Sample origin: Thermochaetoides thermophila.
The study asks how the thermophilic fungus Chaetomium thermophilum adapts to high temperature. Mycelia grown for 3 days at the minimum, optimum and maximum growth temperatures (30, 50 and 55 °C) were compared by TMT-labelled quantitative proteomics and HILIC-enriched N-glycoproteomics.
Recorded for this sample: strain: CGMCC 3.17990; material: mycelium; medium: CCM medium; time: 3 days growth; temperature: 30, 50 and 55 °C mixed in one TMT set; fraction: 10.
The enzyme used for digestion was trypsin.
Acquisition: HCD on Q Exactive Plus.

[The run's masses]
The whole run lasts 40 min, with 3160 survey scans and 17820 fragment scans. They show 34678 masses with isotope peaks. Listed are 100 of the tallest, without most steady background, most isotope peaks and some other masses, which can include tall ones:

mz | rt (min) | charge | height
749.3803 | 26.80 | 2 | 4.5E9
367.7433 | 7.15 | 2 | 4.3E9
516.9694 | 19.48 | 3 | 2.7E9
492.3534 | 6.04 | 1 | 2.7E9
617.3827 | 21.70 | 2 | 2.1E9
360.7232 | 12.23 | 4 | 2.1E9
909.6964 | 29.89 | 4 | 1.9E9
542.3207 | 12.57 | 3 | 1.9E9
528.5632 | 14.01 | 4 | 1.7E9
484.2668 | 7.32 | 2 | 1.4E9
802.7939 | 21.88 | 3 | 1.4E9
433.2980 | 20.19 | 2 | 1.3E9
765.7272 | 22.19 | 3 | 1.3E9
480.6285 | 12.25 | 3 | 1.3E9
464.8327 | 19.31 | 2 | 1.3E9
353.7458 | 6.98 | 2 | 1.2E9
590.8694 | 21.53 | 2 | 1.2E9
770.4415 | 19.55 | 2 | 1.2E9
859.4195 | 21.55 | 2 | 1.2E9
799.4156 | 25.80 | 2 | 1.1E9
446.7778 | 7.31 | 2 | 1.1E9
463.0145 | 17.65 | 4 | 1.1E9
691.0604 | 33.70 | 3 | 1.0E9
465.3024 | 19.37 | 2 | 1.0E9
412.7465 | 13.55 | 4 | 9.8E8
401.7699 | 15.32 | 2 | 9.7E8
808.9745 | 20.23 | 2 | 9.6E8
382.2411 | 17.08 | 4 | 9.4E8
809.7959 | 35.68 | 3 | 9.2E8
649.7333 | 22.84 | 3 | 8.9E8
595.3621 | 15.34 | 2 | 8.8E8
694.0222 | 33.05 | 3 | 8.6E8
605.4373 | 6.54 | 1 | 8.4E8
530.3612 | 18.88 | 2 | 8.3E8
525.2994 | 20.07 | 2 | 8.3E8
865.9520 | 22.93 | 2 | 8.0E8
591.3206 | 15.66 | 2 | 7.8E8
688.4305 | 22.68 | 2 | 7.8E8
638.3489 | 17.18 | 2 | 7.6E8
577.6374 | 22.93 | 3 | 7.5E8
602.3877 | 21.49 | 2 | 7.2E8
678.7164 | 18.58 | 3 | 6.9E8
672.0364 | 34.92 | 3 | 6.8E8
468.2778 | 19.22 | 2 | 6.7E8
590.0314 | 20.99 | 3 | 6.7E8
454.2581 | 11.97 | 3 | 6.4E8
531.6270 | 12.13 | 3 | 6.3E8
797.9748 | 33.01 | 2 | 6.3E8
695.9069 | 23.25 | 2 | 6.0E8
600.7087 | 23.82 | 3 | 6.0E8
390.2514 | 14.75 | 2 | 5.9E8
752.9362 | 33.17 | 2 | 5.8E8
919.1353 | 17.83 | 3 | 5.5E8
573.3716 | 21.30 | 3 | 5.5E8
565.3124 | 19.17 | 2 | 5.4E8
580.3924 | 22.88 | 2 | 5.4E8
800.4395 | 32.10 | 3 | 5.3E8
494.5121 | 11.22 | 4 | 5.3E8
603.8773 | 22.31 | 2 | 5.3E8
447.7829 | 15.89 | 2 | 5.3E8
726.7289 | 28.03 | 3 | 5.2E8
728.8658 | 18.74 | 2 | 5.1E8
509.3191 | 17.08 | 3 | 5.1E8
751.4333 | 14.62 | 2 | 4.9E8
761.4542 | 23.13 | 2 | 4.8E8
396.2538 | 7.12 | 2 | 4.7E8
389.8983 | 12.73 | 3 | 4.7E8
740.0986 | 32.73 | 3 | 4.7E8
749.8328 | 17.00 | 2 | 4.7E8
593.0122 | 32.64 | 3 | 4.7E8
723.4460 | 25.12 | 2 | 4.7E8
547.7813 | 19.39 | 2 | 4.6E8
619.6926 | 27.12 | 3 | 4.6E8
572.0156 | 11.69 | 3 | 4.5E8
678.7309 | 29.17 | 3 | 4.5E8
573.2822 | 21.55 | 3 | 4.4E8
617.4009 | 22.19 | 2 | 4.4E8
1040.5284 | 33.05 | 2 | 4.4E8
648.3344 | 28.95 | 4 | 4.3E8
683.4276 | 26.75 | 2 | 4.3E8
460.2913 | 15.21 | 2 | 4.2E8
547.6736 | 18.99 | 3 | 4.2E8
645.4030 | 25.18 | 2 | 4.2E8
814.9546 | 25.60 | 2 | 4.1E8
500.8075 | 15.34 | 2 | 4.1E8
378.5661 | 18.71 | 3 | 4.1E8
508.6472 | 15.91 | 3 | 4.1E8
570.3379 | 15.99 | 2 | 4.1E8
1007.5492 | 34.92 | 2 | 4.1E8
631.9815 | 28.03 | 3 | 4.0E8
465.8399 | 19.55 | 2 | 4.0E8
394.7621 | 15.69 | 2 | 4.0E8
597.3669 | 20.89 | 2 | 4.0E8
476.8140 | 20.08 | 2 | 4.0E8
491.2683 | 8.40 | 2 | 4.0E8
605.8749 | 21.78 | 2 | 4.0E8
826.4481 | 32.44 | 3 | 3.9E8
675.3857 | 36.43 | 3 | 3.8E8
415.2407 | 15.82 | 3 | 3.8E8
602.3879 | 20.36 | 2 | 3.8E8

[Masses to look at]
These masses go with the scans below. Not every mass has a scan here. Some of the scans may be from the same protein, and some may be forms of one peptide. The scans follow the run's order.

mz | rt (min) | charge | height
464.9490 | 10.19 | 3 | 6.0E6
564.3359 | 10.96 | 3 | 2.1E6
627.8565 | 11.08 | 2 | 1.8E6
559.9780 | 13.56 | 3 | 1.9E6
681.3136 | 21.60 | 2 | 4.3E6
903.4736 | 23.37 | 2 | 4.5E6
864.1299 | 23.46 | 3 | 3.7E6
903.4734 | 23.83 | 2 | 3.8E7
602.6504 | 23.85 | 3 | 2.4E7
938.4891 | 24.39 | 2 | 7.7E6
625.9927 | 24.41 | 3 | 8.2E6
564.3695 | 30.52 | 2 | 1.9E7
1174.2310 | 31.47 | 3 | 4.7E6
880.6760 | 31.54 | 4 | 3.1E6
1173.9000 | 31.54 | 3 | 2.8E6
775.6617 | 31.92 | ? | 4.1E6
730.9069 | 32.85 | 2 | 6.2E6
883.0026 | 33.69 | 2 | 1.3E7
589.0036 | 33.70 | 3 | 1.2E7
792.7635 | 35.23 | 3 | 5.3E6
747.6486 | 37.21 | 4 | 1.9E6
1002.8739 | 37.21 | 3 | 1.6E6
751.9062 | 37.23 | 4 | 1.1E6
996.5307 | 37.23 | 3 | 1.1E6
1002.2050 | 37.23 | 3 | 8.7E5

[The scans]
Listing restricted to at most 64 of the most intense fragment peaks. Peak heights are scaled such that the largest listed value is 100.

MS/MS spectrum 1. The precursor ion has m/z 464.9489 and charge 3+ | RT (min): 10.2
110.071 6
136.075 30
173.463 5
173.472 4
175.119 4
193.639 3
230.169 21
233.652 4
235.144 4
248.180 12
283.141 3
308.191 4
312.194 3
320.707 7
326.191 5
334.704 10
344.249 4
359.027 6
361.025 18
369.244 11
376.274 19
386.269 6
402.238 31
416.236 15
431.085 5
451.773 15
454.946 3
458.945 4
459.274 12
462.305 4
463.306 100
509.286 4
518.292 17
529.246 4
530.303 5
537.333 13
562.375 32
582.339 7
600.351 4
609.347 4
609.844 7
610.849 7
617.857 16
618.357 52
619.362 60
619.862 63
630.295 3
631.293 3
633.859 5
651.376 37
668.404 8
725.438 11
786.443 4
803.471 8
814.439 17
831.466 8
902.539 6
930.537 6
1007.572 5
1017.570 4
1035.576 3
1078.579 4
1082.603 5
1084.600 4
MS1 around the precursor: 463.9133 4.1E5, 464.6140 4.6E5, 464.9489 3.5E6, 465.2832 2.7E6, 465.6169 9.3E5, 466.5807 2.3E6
Best candidate: (tmt)-RPANYVSK(tmt)
Conf.: almost certain, 99%
Labelled peaks:
463.306: y2
651.376: b4-NH3
562.375: y3
136.075: imm. Y
230.169: cleaved tag
376.274: y1
814.439: b5-NH3
416.236: b5(2+)
537.333: b3-NH3
459.274: parent-NH3(3+)
725.438: y4
334.704: b4(2+)
831.466: b5
803.471: a5
668.404: b4
902.539: a6
386.269: b1
930.537: b6
1007.572: y7
326.191: b4-NH3(2+)
458.945: parent-H2O(3+)
509.286: b7(2+)
233.652: b2-NH3(2+)
1017.570: b7
193.639: b1(2+)
283.141: internal PAN

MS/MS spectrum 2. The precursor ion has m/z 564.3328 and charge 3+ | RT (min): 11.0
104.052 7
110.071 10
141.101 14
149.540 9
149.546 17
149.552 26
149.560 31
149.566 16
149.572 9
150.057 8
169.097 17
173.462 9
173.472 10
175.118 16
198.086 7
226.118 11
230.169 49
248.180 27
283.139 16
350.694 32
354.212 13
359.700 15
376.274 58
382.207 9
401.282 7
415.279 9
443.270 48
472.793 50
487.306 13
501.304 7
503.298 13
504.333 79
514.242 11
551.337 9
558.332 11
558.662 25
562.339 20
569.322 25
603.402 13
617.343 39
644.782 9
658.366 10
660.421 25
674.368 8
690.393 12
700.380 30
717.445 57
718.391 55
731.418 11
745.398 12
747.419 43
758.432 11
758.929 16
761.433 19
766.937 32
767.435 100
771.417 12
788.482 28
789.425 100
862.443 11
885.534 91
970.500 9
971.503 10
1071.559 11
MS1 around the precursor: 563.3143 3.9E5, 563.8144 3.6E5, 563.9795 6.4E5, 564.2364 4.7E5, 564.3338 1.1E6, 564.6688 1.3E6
Best candidate: (tmt)-K(tmt)LEN(deam)GQGEK(tmt)
Conf.: almost certain, 98%
Labelled peaks:
376.274: y1
472.793: b4(2+)
230.169: cleaved tag
747.419: y5
558.662: parent-NH3(3+)
562.339: y3
487.306: y2-H2O
690.393: y4
862.443: y6
558.332: parent-H2O(3+)
658.366: b8(2+)
415.279: b3(2+)
501.304: b5(2+)

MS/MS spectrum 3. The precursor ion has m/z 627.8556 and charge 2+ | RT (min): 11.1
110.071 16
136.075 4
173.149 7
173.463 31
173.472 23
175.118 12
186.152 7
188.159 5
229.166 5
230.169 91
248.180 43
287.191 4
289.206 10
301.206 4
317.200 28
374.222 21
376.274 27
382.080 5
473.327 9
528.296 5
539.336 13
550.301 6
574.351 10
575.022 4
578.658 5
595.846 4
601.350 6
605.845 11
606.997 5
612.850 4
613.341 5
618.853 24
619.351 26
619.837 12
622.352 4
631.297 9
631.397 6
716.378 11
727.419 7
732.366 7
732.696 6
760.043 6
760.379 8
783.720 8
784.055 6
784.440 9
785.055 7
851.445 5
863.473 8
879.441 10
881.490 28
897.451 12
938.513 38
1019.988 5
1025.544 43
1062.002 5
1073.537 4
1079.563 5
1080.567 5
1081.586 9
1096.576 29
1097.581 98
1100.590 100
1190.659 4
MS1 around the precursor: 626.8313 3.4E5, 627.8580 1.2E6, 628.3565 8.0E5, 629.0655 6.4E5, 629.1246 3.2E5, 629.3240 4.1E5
Best candidate: (tmt)-SGPGTSYK(tmt)
Conf.: almost certain, 99%
Labelled peaks:
230.169: cleaved tag
938.513: y7
881.490: y6
317.200: b1
376.274: y1
619.351: parent-NH3(2+)
618.853: parent-H2O(2+)
374.222: b2
539.336: y2
716.378: b6
289.206: a1
879.441: b7
784.440: y5
863.473: y6-H2O
727.419: y4
851.445: a7
528.296: b4
136.075: imm. Y

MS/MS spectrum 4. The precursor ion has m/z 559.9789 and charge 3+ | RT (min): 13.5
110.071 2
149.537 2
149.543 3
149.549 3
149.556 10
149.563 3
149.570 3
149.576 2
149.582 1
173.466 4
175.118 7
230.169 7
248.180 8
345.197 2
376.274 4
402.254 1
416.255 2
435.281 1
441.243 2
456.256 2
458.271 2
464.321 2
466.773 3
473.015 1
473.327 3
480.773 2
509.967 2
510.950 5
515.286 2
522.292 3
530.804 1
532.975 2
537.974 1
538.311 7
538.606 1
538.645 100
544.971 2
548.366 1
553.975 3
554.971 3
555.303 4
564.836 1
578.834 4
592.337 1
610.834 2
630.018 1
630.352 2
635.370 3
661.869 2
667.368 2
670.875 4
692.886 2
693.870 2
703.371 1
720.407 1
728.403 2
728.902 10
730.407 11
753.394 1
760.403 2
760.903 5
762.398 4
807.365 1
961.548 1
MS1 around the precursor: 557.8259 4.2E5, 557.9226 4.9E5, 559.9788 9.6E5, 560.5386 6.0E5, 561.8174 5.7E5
Best candidate: (tmt)-DK(tmt)EEM(ox)LPSVR
Conf.: highly likely, 90%
Labelled peaks:
538.645: parent-CH4SO(3+)
175.118: y1
230.169: cleaved tag
553.975: parent-H2O(3+)
635.370: y9-CH4SO(2+)
458.271: y4
610.834: b6(2+)
345.197: b1
480.773: b4(2+)
667.368: y9(2+)
693.870: b8-H2O(2+)
441.243: y4-NH3
416.255: b3(2+)

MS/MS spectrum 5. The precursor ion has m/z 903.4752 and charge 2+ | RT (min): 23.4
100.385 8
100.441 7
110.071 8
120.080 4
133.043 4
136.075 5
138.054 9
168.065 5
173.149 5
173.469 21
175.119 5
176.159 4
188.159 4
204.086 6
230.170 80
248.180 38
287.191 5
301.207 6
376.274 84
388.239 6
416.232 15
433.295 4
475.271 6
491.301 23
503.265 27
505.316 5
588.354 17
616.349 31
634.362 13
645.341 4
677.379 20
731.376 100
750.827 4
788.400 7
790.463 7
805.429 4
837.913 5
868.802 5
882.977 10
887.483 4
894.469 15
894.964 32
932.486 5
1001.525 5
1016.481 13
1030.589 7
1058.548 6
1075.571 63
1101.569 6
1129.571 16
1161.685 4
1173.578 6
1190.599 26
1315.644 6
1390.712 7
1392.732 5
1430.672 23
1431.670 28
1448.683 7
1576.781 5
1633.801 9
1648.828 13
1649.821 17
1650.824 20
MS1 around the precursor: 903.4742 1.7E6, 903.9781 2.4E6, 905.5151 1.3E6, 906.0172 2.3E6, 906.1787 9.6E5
Best candidate: (tmt)-GESIN(deam)GNNLWDK(tmt)
Conf.: almost certain, 99%
Labelled peaks:
731.376: b5
376.274: y1
230.170: cleaved tag
1075.571: y7
894.964: parent-NH3(2+)
616.349: b4
1431.670: b11 isotope
503.265: b3
1190.599: y8
1430.672: b11
491.301: y2
677.379: y3
588.354: a4
1129.571: b9
894.469: parent-H2O(2+)
416.232: b2
1016.481: b8
790.463: y4
1390.712: y10
788.400: b6
475.271: a3
1058.548: y7-NH3
1101.569: a9
388.239: a2
1173.578: y8-NH3
1315.644: b10
287.191: b1
1001.525: y6-NH3
887.483: y5-NH3

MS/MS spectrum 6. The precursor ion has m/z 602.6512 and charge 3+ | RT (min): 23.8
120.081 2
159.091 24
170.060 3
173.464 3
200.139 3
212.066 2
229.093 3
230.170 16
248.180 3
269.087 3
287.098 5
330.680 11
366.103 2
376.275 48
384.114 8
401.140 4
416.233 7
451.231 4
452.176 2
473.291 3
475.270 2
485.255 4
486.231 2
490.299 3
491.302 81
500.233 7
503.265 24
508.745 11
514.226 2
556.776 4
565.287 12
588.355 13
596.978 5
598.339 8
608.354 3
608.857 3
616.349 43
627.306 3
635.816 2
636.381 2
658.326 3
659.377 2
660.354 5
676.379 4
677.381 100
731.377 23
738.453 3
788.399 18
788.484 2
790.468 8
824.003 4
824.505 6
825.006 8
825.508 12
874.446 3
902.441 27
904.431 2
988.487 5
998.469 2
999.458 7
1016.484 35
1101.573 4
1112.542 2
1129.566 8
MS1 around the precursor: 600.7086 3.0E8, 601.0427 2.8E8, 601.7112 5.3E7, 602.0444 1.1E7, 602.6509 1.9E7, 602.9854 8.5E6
The same neutral mass as scan 5, in a different charge state and at about the same time. Recurring here: scan 5's b5, b6, b8, b9, y1, y2, y3 and y4.
Best candidate: (tmt)-GESIN(deam)GNNLWDK(tmt)
Conf.: almost certain, 99%
Labelled peaks:
677.381: y3
491.302: y2
376.275: y1
616.349: b4
1016.484: b8
902.441: b7
503.265: b3
159.091: imm. W
731.377: b5
788.399: b6
230.170: cleaved tag
588.355: a4
330.680: y3-NH3(2+)
1129.566: b9
790.468: y4
598.339: b4-H2O
416.233: b2
999.458: b8-NH3
287.098: internal N(deam)GN
988.487: a8
596.978: parent-NH3(3+)
660.354: y3-NH3
485.255: b3-H2O
1101.573: a9
401.140: internal N(deam)GNN
874.446: a7
473.291: y2-H2O
229.093: internal NN
1112.542: b9-NH3
659.377: y3-H2O
475.270: a3
998.469: b8-H2O

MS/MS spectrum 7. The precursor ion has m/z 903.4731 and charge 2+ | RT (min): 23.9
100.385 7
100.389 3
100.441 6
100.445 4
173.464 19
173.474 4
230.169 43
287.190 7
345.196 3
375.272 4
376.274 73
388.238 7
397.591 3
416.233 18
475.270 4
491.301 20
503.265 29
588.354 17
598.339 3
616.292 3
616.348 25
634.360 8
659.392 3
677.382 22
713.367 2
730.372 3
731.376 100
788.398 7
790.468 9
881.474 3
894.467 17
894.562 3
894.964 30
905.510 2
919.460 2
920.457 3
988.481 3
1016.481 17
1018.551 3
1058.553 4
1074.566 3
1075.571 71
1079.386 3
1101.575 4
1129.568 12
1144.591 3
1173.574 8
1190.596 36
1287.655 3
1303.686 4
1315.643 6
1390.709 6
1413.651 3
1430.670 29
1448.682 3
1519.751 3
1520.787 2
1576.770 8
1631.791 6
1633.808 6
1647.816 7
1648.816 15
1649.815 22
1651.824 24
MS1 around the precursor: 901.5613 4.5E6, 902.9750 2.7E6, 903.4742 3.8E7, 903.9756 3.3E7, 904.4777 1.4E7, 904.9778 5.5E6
Same neutral mass as scan 6, in a different charge state and at about the same time. The peaks in common include that scan's b5, b6, b8, b9, y1, y2, y3 and y4.
Best candidate: (tmt)-GESIN(deam)GNNLWDK(tmt)
Conf.: almost certain, 99%
Labelled peaks:
731.376: b5
376.274: y1
1075.571: y7
230.169: cleaved tag
1190.596: y8
894.964: parent-NH3(2+)
1430.670: b11
503.265: b3
616.348: b4
677.382: y3
491.301: y2
416.233: b2
1016.481: b8
588.354: a4
894.467: parent-H2O(2+)
1129.568: b9
790.468: y4
1173.574: y8-NH3
388.238: a2
287.190: b1
788.398: b6
1390.709: y10
1315.643: b10
1101.575: a9
1058.553: y7-NH3
1303.686: y9
475.270: a3
1519.751: y11
1287.655: a10
1413.651: b11-NH3
598.339: b4-H2O
988.481: a8
1018.551: y6
713.367: b5-H2O

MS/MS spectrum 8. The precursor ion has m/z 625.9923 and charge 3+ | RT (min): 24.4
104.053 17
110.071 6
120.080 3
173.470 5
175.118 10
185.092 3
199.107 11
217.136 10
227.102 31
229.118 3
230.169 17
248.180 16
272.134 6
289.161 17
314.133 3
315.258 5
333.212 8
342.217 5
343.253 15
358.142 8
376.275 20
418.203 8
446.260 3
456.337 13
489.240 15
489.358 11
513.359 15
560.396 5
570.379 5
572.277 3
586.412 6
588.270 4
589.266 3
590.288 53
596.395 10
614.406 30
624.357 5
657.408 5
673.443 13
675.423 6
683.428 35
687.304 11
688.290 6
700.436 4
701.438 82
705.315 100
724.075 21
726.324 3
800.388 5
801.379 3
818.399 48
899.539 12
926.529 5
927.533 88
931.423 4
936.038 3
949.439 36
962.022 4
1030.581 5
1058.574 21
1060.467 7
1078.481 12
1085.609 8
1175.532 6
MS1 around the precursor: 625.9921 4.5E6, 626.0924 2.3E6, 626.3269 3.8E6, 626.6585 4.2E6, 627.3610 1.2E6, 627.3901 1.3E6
Best candidate: (tmt)-ILGTSPEMIDTAENR
Conf.: almost certain, 99%
Labelled peaks:
705.315: y6
927.533: b7
701.438: b5
590.288: y5
818.399: y7
949.439: y8
683.428: b5-H2O
227.102: internal PE
614.406: b4
1058.574: b8
104.053: imm. M
289.161: y2
230.169: cleaved tag
513.359: b3
489.240: y4
343.253: b1
673.443: a5
456.337: b2
1078.481: y9
899.539: a7
199.107: internal PE-CO
687.304: y6-H2O
596.395: b4-H2O
175.118: y1
418.203: y3
358.142: internal PEM
1060.467: y9-H2O
1175.532: y10
586.412: a4
688.290: y6-NH3
272.134: y2-NH3
800.388: y7-H2O
1030.581: a8
315.258: a1
588.270: y10(2+)
931.423: y8-H2O
229.118: internal ID
314.133: internal SPE
572.277: y5-H2O
185.092: internal SP
801.379: y7-NH3

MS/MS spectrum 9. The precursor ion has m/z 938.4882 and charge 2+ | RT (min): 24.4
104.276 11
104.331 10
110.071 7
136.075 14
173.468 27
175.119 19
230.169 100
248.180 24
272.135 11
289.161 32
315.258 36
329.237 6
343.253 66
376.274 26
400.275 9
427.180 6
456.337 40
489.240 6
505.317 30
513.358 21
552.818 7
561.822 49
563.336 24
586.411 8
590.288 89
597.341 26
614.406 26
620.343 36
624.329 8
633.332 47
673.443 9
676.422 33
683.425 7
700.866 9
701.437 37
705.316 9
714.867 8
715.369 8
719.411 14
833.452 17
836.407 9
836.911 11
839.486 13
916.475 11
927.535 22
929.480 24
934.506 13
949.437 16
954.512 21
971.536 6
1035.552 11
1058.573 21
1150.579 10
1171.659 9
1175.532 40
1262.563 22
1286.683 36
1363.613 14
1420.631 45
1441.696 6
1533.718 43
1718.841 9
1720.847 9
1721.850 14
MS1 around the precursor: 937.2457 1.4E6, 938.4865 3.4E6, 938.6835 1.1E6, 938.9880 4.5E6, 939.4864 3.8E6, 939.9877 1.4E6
Same neutral mass as scan 8, in a different charge state and at about the same time. Recurring here: scan 8's b8, y1, y2, y4, y5, y6, y8 and y10.
Best candidate: (tmt)-ILGTSPEMIDTAENR
Conf.: almost certain, 99%
Labelled peaks:
230.169: cleaved tag
590.288: y5
343.253: b1
1420.631: y13
1533.718: y14
1175.532: y10
456.337: b2
701.437: b5
1286.683: b10
315.258: a1
289.161: y2
614.406: b4
929.480: parent-H2O(2+)
1262.563: y11
927.535: b7
1058.573: b8
513.358: b3
175.119: y1
949.437: y8
1363.613: y12
272.135: y2-NH3
1171.659: b9
705.316: y6
673.443: a5
586.411: a4
683.425: b5-H2O
489.240: y4

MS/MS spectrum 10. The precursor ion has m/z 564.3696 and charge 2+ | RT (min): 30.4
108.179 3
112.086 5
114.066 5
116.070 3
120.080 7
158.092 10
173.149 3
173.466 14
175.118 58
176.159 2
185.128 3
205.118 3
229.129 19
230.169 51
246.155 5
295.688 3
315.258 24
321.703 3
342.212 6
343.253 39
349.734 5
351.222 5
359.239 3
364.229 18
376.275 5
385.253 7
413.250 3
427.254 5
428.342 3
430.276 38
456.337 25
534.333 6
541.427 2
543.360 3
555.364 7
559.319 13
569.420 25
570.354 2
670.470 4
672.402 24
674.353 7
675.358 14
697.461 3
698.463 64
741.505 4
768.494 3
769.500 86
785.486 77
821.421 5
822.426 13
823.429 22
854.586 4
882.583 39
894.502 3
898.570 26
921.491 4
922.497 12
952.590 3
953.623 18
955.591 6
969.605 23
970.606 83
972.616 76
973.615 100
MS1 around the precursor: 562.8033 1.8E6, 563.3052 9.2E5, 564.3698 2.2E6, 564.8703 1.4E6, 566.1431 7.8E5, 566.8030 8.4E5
Best candidate: (tmt)-ILIEALAR
Conf.: almost certain, 99%
Labelled peaks:
769.500: b5
785.486: y7
698.463: b4
175.118: y1
230.169: cleaved tag
882.583: b6
343.253: b1
430.276: y4
456.337: b2
569.420: b3
315.258: a1
672.402: y6
229.129: y2-NH3
953.623: b7
559.319: y5
158.092: y1-NH3
555.364: parent-H2O(2+)
342.212: y3-NH3
112.086: imm. R-NH3
427.254: internal LIEA
246.155: y2
854.586: a6
741.505: a5
670.470: a4
185.128: internal AL
413.250: y4-NH3
359.239: y3
428.342: a2
541.427: a3

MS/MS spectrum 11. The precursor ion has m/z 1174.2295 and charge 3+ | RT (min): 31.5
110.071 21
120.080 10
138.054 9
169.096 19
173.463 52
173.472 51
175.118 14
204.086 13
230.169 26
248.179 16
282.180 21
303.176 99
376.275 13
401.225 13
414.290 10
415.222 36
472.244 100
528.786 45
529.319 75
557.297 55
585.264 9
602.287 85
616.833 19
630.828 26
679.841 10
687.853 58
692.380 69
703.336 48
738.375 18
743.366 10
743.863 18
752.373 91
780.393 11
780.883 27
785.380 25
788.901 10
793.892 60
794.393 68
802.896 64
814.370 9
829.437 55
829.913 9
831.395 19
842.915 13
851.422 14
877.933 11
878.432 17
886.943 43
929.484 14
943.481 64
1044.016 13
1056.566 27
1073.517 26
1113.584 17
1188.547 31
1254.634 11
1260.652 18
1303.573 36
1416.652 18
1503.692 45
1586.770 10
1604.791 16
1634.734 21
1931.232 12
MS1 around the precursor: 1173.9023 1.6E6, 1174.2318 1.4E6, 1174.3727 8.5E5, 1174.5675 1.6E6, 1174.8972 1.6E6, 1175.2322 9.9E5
Best candidate: (tmt)-AIDYHNLGFNETPALMSIDDELQTPSDQR via the M+1 peak
Conf.: almost certain, 99%
Labelled peaks:
472.244: b6(2+)
303.176: y2
752.373: b11(2+)
602.287: y5
529.319: b3
692.380: b4
794.393: b12-H2O(2+) isotope
802.896: b12(2+)
943.481: b6
793.892: b12-H2O(2+)
687.853: b10(2+)
557.297: b8(2+)
829.437: b5
703.336: y6
1503.692: y13
528.786: b7(2+)
886.943: b14(2+)
415.222: b5(2+)
1303.573: y11
1188.547: y10
1056.566: b7
1073.517: y9
230.169: cleaved tag
630.828: b9(2+)
110.071: imm. H
1634.734: y14
282.180: internal PAL
831.395: y7
169.096: internal PA
743.863: b11-NH3(2+)
1260.652: b9
1416.652: y12
1113.584: b8
878.432: b14-NH3(2+)
1604.791: b12
175.118: y1
851.422: b13(2+)
842.915: b13-NH3(2+)
1044.016: b17-NH3(2+)
877.933: b14-H2O(2+)
743.366: b11-H2O(2+)
1586.770: b12-H2O
120.080: imm. F
414.290: b2
585.264: y5-NH3
814.370: y7-NH3

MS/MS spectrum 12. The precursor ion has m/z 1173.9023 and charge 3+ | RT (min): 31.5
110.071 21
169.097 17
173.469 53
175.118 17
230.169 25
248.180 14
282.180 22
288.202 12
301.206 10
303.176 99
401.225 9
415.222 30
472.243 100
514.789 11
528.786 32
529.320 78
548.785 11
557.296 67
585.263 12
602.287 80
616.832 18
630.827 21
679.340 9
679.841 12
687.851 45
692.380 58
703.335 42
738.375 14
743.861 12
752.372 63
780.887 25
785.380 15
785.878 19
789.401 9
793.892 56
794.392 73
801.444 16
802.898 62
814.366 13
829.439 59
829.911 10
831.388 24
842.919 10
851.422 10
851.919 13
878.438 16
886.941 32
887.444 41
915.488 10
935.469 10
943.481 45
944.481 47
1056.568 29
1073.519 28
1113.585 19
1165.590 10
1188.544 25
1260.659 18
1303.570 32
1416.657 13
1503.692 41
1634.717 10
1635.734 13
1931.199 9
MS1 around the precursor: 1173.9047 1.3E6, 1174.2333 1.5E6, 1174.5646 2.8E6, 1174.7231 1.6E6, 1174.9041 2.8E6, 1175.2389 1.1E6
Best candidate: (tmt)-AIDYHNLGFNETPALMSIDDELQTPSDQR
Conf.: almost certain, 99%
Labelled peaks:
472.243: b6(2+)
303.176: y2
602.287: y5
529.320: b3
794.392: b12-H2O(2+) isotope
557.296: b8(2+)
752.372: b11(2+)
802.898: b12(2+)
829.439: b5
692.380: b4
793.892: b12-H2O(2+)
944.481: y8
943.481: b6
687.851: b10(2+)
703.335: y6
887.444: b14(2+) isotope
1503.692: y13
1303.570: y11
886.941: b14(2+)
528.786: b7(2+)
415.222: b5(2+)
1056.568: b7
1073.519: y9
1188.544: y10
230.169: cleaved tag
831.388: y7
282.180: internal PAL
110.071: imm. H
630.827: b9(2+)
1113.585: b8
1260.659: b9
175.118: y1
169.097: internal PA
801.444: a5
1635.734: y14 isotope
1416.657: y12
851.919: b13(2+) isotope
814.366: y7-NH3
585.263: y5-NH3
679.841: b10-NH3(2+) isotope
743.861: b11-NH3(2+)
548.785: b8-NH3(2+)
851.422: b13(2+)
915.488: a6
1634.717: y14
301.206: b1
679.340: b10-NH3(2+)

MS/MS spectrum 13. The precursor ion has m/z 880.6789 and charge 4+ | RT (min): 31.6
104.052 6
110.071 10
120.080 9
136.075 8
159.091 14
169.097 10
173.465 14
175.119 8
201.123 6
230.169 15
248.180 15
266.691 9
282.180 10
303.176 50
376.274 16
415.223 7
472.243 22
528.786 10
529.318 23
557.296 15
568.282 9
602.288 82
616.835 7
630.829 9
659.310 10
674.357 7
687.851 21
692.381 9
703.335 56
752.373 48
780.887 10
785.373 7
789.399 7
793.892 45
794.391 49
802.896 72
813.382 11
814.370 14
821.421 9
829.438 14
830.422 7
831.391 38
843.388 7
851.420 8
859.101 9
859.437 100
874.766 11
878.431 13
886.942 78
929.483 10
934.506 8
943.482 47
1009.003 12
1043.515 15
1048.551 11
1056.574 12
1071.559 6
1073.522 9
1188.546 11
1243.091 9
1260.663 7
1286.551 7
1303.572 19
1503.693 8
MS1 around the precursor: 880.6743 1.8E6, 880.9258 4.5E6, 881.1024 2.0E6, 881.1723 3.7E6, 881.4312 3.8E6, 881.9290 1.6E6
The same neutral mass as scan 12, in a different charge state and at about the same time. Recurring here: that scan's y2, y5, y6, y7, y9, y10, y11 and y13.
Best candidate: (tmt)-AIDYHNLGFNETPALMSIDDELQTPSDQR
Conf.: almost certain, 99%
Labelled peaks:
602.288: y5
886.942: b14(2+)
802.896: b12(2+)
703.335: y6
303.176: y2
794.391: b12-NH3(2+)
752.373: b11(2+)
943.482: b6
793.892: b12-H2O(2+)
831.391: y7
529.318: b3
472.243: b6(2+)
687.851: b10(2+)
1303.572: y11
557.296: b8(2+)
1043.515: b17-H2O(2+)
230.169: cleaved tag
829.438: b5
814.370: y7-NH3
878.431: b14-NH3(2+)
1009.003: b16(2+)
1056.574: b7
813.382: y7-H2O
1188.546: y10
169.097: internal PA
528.786: b7(2+)
282.180: internal PAL
110.071: imm. H
1073.522: y9
120.080: imm. F
630.829: b9(2+)
692.381: b4
175.119: y1
1503.693: y13
851.420: b13(2+)
136.075: imm. Y
1260.663: b9
1286.551: y11-NH3
415.223: b5(2+)
201.123: internal SI
104.052: imm. M

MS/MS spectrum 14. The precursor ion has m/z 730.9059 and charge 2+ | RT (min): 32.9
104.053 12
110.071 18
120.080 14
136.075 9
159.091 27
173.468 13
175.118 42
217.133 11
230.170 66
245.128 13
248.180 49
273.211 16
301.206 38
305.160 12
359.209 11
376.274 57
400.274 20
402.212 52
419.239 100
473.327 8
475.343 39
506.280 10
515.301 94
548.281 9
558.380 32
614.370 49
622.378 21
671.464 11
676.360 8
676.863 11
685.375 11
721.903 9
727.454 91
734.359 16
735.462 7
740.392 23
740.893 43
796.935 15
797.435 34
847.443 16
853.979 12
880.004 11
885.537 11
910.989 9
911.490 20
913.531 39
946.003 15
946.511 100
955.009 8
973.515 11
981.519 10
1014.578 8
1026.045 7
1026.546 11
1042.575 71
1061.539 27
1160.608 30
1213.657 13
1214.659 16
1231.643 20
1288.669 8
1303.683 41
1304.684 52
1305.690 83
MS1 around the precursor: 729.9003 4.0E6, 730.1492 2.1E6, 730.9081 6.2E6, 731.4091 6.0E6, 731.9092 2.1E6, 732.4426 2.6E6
Best candidate: (tmt)-AVDVLWEPFR
Conf.: almost certain, 99%
Labelled peaks:
946.511: y7
419.239: y3
515.301: b3
727.454: b5
1042.575: b7
230.170: cleaved tag
402.212: y3-NH3
614.370: b4
175.118: y1
913.531: b6
301.206: b1
1160.608: y9
1061.539: y8
159.091: imm. W
400.274: b2
847.443: y6
734.359: y5
273.211: a1
120.080: imm. F
245.128: internal PF
305.160: y2-NH3
885.537: a6
217.133: internal PF-CO
548.281: y4
721.903: parent-H2O(2+)
1014.578: a7

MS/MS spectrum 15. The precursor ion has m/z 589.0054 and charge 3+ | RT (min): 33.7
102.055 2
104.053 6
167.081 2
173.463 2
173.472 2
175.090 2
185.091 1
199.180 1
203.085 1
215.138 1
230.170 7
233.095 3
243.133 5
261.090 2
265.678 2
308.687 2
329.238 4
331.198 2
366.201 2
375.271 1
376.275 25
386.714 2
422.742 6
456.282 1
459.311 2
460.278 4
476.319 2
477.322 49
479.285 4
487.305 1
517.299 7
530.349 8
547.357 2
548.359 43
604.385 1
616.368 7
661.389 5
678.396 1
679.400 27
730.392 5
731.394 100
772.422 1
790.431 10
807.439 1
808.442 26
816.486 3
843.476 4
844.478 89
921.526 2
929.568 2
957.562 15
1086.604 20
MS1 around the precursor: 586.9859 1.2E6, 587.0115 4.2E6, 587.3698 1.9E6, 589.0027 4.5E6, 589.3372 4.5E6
Best candidate: (tmt)-VMGVDLIEMATK(tmt)
Conf.: almost certain, 99%
Labelled peaks:
731.394: b5
844.478: b6
477.322: y2
548.359: y3
679.400: y4
808.442: y5
376.275: y1
1086.604: b8
957.562: b7
790.431: y5-H2O
530.349: y3-H2O
616.368: b4
230.170: cleaved tag
517.299: b3
104.053: imm. M
661.389: y4-H2O
243.133: internal IE
329.238: b1
460.278: b2
233.095: internal EM-CO
816.486: a6
102.055: imm. E
265.678: y3-H2O(2+)
921.526: y6
929.568: a7
459.311: y2-H2O
175.090: internal MA-CO
331.198: y4-H2O(2+)
261.090: internal EM
215.138: internal IE-CO
203.085: internal MA

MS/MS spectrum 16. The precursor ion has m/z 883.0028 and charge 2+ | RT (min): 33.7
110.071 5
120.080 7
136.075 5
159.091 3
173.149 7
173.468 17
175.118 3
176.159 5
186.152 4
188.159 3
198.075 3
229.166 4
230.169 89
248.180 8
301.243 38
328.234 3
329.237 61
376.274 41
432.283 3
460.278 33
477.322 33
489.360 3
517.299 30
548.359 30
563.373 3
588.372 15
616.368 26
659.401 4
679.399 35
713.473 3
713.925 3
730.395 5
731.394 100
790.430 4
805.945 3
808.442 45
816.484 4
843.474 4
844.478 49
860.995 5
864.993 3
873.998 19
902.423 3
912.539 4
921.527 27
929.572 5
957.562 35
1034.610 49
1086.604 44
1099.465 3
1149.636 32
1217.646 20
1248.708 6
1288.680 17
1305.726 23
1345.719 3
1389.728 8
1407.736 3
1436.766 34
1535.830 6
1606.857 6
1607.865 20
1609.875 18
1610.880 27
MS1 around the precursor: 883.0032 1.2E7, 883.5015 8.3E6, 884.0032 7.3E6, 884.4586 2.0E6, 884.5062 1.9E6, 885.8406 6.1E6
The same neutral mass as scan 15, in a different charge state and at about the same time. The peaks in common include scan 15's b7, b8, y1, y2, y3, y4, y5 and y6.
Best candidate: (tmt)-VMGVDLIEMATK(tmt)
Conf.: almost certain, 99%
Labelled peaks:
731.394: b5
230.169: cleaved tag
329.237: b1
1034.610: y7
844.478: b6
808.442: y5
1086.604: b8
376.274: y1
301.243: a1
679.399: y4
957.562: b7
1436.766: y11
460.278: b2
477.322: y2
1149.636: y8
548.359: y3
517.299: b3
921.527: y6
616.368: b4
1305.726: y10
1217.646: b9
873.998: parent-H2O(2+)
1288.680: b10
588.372: a4
1389.728: b11
1248.708: y9
929.572: a7
790.430: y5-H2O
816.484: a6
432.283: a2

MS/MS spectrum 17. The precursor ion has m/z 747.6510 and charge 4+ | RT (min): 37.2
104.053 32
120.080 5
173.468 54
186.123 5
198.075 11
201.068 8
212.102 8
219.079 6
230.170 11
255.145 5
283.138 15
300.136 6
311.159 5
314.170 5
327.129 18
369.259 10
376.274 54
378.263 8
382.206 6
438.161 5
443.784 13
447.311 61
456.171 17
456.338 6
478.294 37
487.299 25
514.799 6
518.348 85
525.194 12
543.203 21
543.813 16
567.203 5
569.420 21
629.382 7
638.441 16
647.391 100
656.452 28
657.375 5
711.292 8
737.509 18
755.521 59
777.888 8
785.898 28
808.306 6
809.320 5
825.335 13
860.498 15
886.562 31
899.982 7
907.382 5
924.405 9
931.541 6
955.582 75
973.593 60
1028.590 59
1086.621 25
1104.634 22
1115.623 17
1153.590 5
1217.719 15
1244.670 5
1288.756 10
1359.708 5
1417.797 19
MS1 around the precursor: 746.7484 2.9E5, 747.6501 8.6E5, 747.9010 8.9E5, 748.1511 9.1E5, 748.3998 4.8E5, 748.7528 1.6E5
Best candidate: (tmt)-ILISVMSMLAEPNDESPANVEAAK(tmt)
Conf.: almost certain, 99%
Labelled peaks:
647.391: y4
518.348: y3
955.582: b7-H2O
447.311: y2
973.593: b7
1028.590: y8
755.521: b5
376.274: y1
104.053: imm. M
886.562: b6
656.452: b4
785.898: y13(2+)
1086.621: b8-H2O
1104.634: b8
543.203: internal PNDES
569.420: b3
1417.797: b11
327.129: internal PND
737.509: b5-H2O
1115.623: y9
456.171: internal EPND
638.441: b4-H2O
1217.719: b9
860.498: y6
283.138: internal PAN
230.170: cleaved tag
1288.756: b10
212.102: internal PN
201.068: internal MS-H2O
629.382: y4-H2O
514.799: y8(2+)
931.541: y7
219.079: internal MS
382.206: internal PANV
456.338: b2
314.170: internal LAE
1244.670: y10

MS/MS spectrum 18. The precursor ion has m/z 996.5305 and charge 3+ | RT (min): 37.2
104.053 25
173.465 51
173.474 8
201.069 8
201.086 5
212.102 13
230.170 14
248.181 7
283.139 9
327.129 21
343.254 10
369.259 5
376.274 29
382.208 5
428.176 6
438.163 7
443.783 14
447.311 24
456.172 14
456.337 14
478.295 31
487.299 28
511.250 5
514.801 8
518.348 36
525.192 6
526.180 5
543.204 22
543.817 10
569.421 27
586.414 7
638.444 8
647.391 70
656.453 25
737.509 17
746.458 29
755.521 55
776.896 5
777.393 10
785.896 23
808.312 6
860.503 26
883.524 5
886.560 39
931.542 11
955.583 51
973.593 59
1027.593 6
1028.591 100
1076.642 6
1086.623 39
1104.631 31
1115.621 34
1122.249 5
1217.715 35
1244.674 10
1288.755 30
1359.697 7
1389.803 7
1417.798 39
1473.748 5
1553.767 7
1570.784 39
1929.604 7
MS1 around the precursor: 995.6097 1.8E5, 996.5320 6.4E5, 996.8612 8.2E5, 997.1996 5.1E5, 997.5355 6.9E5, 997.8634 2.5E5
Same neutral mass as scan 17, in a different charge state and at about the same time. The peaks in common include that scan's y4, y6, y7, y8, y8(2+), y9, y10 and y13(2+).
Best candidate: (tmt)-ILISVMSMLAEPNDESPANVEAAK(tmt)
Conf.: almost certain, 99%
Labelled peaks:
1028.591: y8
647.391: y4
973.593: b7
755.521: b5
955.583: b7-H2O
886.560: b6
1086.623: b8-H2O
1570.784: y13
1417.798: b11
518.348: y3
1217.715: b9
1115.621: y9
1104.631: b8
1288.755: b10
376.274: y1
746.458: y5
569.421: b3
860.503: y6
656.453: b4
104.053: imm. M
447.311: y2
785.896: y13(2+)
543.204: internal PNDES
327.129: internal PND
737.509: b5-H2O
230.170: cleaved tag
456.172: internal EPND
456.337: b2
212.102: internal PN
931.542: y7
343.254: b1
1244.674: y10
777.393: y13-H2O(2+) isotope
283.139: internal PAN
638.444: b4-H2O
514.801: y8(2+)
1553.767: y13-NH3
1389.803: a11
1359.697: y11
1076.642: a8
776.896: y13-H2O(2+)
382.208: internal PANV
511.250: internal PANVE
201.086: internal AE
1473.748: y12

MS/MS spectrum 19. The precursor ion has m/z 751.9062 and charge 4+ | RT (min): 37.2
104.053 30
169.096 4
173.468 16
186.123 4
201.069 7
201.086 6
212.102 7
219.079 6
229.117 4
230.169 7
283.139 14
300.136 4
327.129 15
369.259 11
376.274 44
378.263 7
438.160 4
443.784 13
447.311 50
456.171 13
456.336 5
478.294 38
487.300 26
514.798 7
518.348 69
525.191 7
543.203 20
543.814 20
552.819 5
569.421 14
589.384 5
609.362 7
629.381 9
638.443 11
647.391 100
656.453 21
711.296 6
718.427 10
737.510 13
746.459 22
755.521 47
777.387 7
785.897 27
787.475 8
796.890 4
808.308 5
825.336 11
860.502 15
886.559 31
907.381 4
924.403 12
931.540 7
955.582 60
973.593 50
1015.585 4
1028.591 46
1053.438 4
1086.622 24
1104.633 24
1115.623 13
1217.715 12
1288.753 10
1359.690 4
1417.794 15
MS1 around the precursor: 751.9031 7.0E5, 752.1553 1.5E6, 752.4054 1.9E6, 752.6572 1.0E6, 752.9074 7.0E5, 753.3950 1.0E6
Best candidate: (tmt)-ILISVMSMLAEP(ox)NDESPANVEAAK(tmt) via the M+1 peak
Conf.: highly likely, 90%
Labelled peaks:
647.391: y4
518.348: y3
955.582: b7-H2O
447.311: y2
973.593: b7
755.521: b5
1028.591: y8
376.274: y1
886.559: b6
104.053: imm. M
1086.622: b8-H2O
1104.633: b8
746.459: y5
656.453: b4
860.502: y6
1417.794: b11
569.421: b3
283.139: internal PAN
737.510: b5-H2O
1115.623: y9
1217.715: b9
638.443: b4-H2O
1288.753: b10
629.381: y4-H2O
201.069: internal MS-H2O
230.169: cleaved tag
931.540: y7
514.798: y8(2+)
201.086: internal AE
219.079: internal MS
456.336: b2
1359.690: y11
229.117: internal VE
169.096: internal PA

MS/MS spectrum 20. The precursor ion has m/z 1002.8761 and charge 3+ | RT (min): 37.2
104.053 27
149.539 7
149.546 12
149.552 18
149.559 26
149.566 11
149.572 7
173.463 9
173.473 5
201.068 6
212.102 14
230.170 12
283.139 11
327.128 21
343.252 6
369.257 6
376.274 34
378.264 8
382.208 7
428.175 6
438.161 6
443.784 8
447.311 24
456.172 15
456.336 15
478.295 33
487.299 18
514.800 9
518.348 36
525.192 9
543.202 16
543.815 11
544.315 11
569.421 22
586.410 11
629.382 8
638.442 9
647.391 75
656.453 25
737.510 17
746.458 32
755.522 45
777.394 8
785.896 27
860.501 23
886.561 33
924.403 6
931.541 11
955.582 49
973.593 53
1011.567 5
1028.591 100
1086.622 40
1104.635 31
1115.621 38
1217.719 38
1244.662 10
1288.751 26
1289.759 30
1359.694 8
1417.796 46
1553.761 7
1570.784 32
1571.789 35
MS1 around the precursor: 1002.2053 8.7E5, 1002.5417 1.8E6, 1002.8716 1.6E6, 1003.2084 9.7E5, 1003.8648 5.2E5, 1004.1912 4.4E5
Best candidate: (tmt)-ILISVMSMLAEP(ox)NDESPANVEAAK(tmt) via the M+3 peak
Conf.: highly likely, 90%
Labelled peaks:
1028.591: y8
647.391: y4
973.593: b7
955.582: b7-H2O
1417.796: b11
755.522: b5
1086.622: b8-H2O
1217.719: b9
1115.621: y9
518.348: y3
376.274: y1
886.561: b6
746.458: y5
1104.635: b8
1289.759: b10 isotope
104.053: imm. M
1288.751: b10
656.453: b4
447.311: y2
860.501: y6
569.421: b3
737.510: b5-H2O
456.336: b2
230.170: cleaved tag
283.139: internal PAN
931.541: y7
1244.662: y10
514.800: y8(2+)
638.442: b4-H2O
1359.694: y11
629.382: y4-H2O
382.208: internal PANV
343.252: b1
428.175: internal AEP(ox)N
1011.567: y8-NH3

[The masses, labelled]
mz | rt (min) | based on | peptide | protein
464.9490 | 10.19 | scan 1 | (tmt)-RPANYVSK(tmt) | Pyrimidine-specific carbamoyl phosphate synthase-aspartate carbamoyl transferase (G0S583)
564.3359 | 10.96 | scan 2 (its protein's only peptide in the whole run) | (tmt)-K(tmt)LEN(deam)GQGEK(tmt) | non-specific serine/threonine protein kinase (G0S4Q9) (rests on one peptide)
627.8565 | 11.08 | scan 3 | (tmt)-SGPGTSYK(tmt) | SH3b domain-containing protein (G0SG36)
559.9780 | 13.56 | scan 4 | (tmt)-DK(tmt)EEM(ox)LPSVR | Pyrimidine-specific carbamoyl phosphate synthase-aspartate carbamoyl transferase (G0S583)
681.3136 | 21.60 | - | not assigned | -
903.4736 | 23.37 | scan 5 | (tmt)-GESIN(deam)GNNLWDK(tmt) | SH3b domain-containing protein (G0SG36)
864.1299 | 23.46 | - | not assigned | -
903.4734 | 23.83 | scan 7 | (tmt)-GESIN(deam)GNNLWDK(tmt) | SH3b domain-containing protein (G0SG36)
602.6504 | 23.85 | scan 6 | (tmt)-GESIN(deam)GNNLWDK(tmt) | SH3b domain-containing protein (G0SG36)
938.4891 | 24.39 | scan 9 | (tmt)-ILGTSPEMIDTAENR | Pyrimidine-specific carbamoyl phosphate synthase-aspartate carbamoyl transferase (G0S583)
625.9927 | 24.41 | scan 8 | (tmt)-ILGTSPEMIDTAENR | Pyrimidine-specific carbamoyl phosphate synthase-aspartate carbamoyl transferase (G0S583)
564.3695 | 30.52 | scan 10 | (tmt)-ILIEALAR | Pyrimidine-specific carbamoyl phosphate synthase-aspartate carbamoyl transferase (G0S583)
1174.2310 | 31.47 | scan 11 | (tmt)-AIDYHNLGFNETPALMSIDDELQTPSDQR via the M+1 peak | Pyrimidine-specific carbamoyl phosphate synthase-aspartate carbamoyl transferase (G0S583)
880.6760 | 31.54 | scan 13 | (tmt)-AIDYHNLGFNETPALMSIDDELQTPSDQR | Pyrimidine-specific carbamoyl phosphate synthase-aspartate carbamoyl transferase (G0S583)
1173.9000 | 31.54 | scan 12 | (tmt)-AIDYHNLGFNETPALMSIDDELQTPSDQR | Pyrimidine-specific carbamoyl phosphate synthase-aspartate carbamoyl transferase (G0S583)
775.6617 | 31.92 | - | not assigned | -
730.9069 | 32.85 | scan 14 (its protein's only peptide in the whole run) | (tmt)-AVDVLWEPFR | Pentatricopeptide repeat-containing protein (G0SFP2) (rests on one peptide)
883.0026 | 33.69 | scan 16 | (tmt)-VMGVDLIEMATK(tmt) | Pyrimidine-specific carbamoyl phosphate synthase-aspartate carbamoyl transferase (G0S583)
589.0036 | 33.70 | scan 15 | (tmt)-VMGVDLIEMATK(tmt) | Pyrimidine-specific carbamoyl phosphate synthase-aspartate carbamoyl transferase (G0S583)
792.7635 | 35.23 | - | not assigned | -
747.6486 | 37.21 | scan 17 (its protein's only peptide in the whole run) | (tmt)-ILISVMSMLAEPNDESPANVEAAK(tmt) | E2 ubiquitin-conjugating enzyme (G0SG68) (rests on one peptide)
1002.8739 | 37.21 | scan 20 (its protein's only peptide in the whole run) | (tmt)-ILISVMSMLAEP(ox)NDESPANVEAAK(tmt) via the M+3 peak | E2 ubiquitin-conjugating enzyme (G0SG68) (rests on one peptide)
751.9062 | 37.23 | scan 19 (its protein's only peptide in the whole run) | (tmt)-ILISVMSMLAEP(ox)NDESPANVEAAK(tmt) via the M+1 peak | E2 ubiquitin-conjugating enzyme (G0SG68) (rests on one peptide)
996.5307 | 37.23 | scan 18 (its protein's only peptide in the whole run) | (tmt)-ILISVMSMLAEPNDESPANVEAAK(tmt) | E2 ubiquitin-conjugating enzyme (G0SG68) (rests on one peptide)
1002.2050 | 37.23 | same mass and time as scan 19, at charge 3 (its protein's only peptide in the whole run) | (tmt)-ILISVMSMLAEP(ox)NDESPANVEAAK(tmt) via the M+1 peak | E2 ubiquitin-conjugating enzyme (G0SG68) (rests on one peptide)

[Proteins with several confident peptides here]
- Scans 1, 4, 8, 9, 10, 11, 12, 13, 15 and 16: 6 peptides of Pyrimidine-specific carbamoyl phosphate synthase-aspartate carbamoyl transferase (CTHT_0032600, G0S583, Chaetomium thermophilum). These scans cover residues 843-871, 1098-1112, 1293-1304, 1389-1398, 1466-1473 and 1497-1504 of its 2253 residues.
- Scans 3, 5, 6 and 7: 2 peptides of SH3b domain-containing protein (CTHT_0064900, G0SG36, Chaetomium thermophilum). These scans cover residues 31-38 and 57-68 of its 253 residues.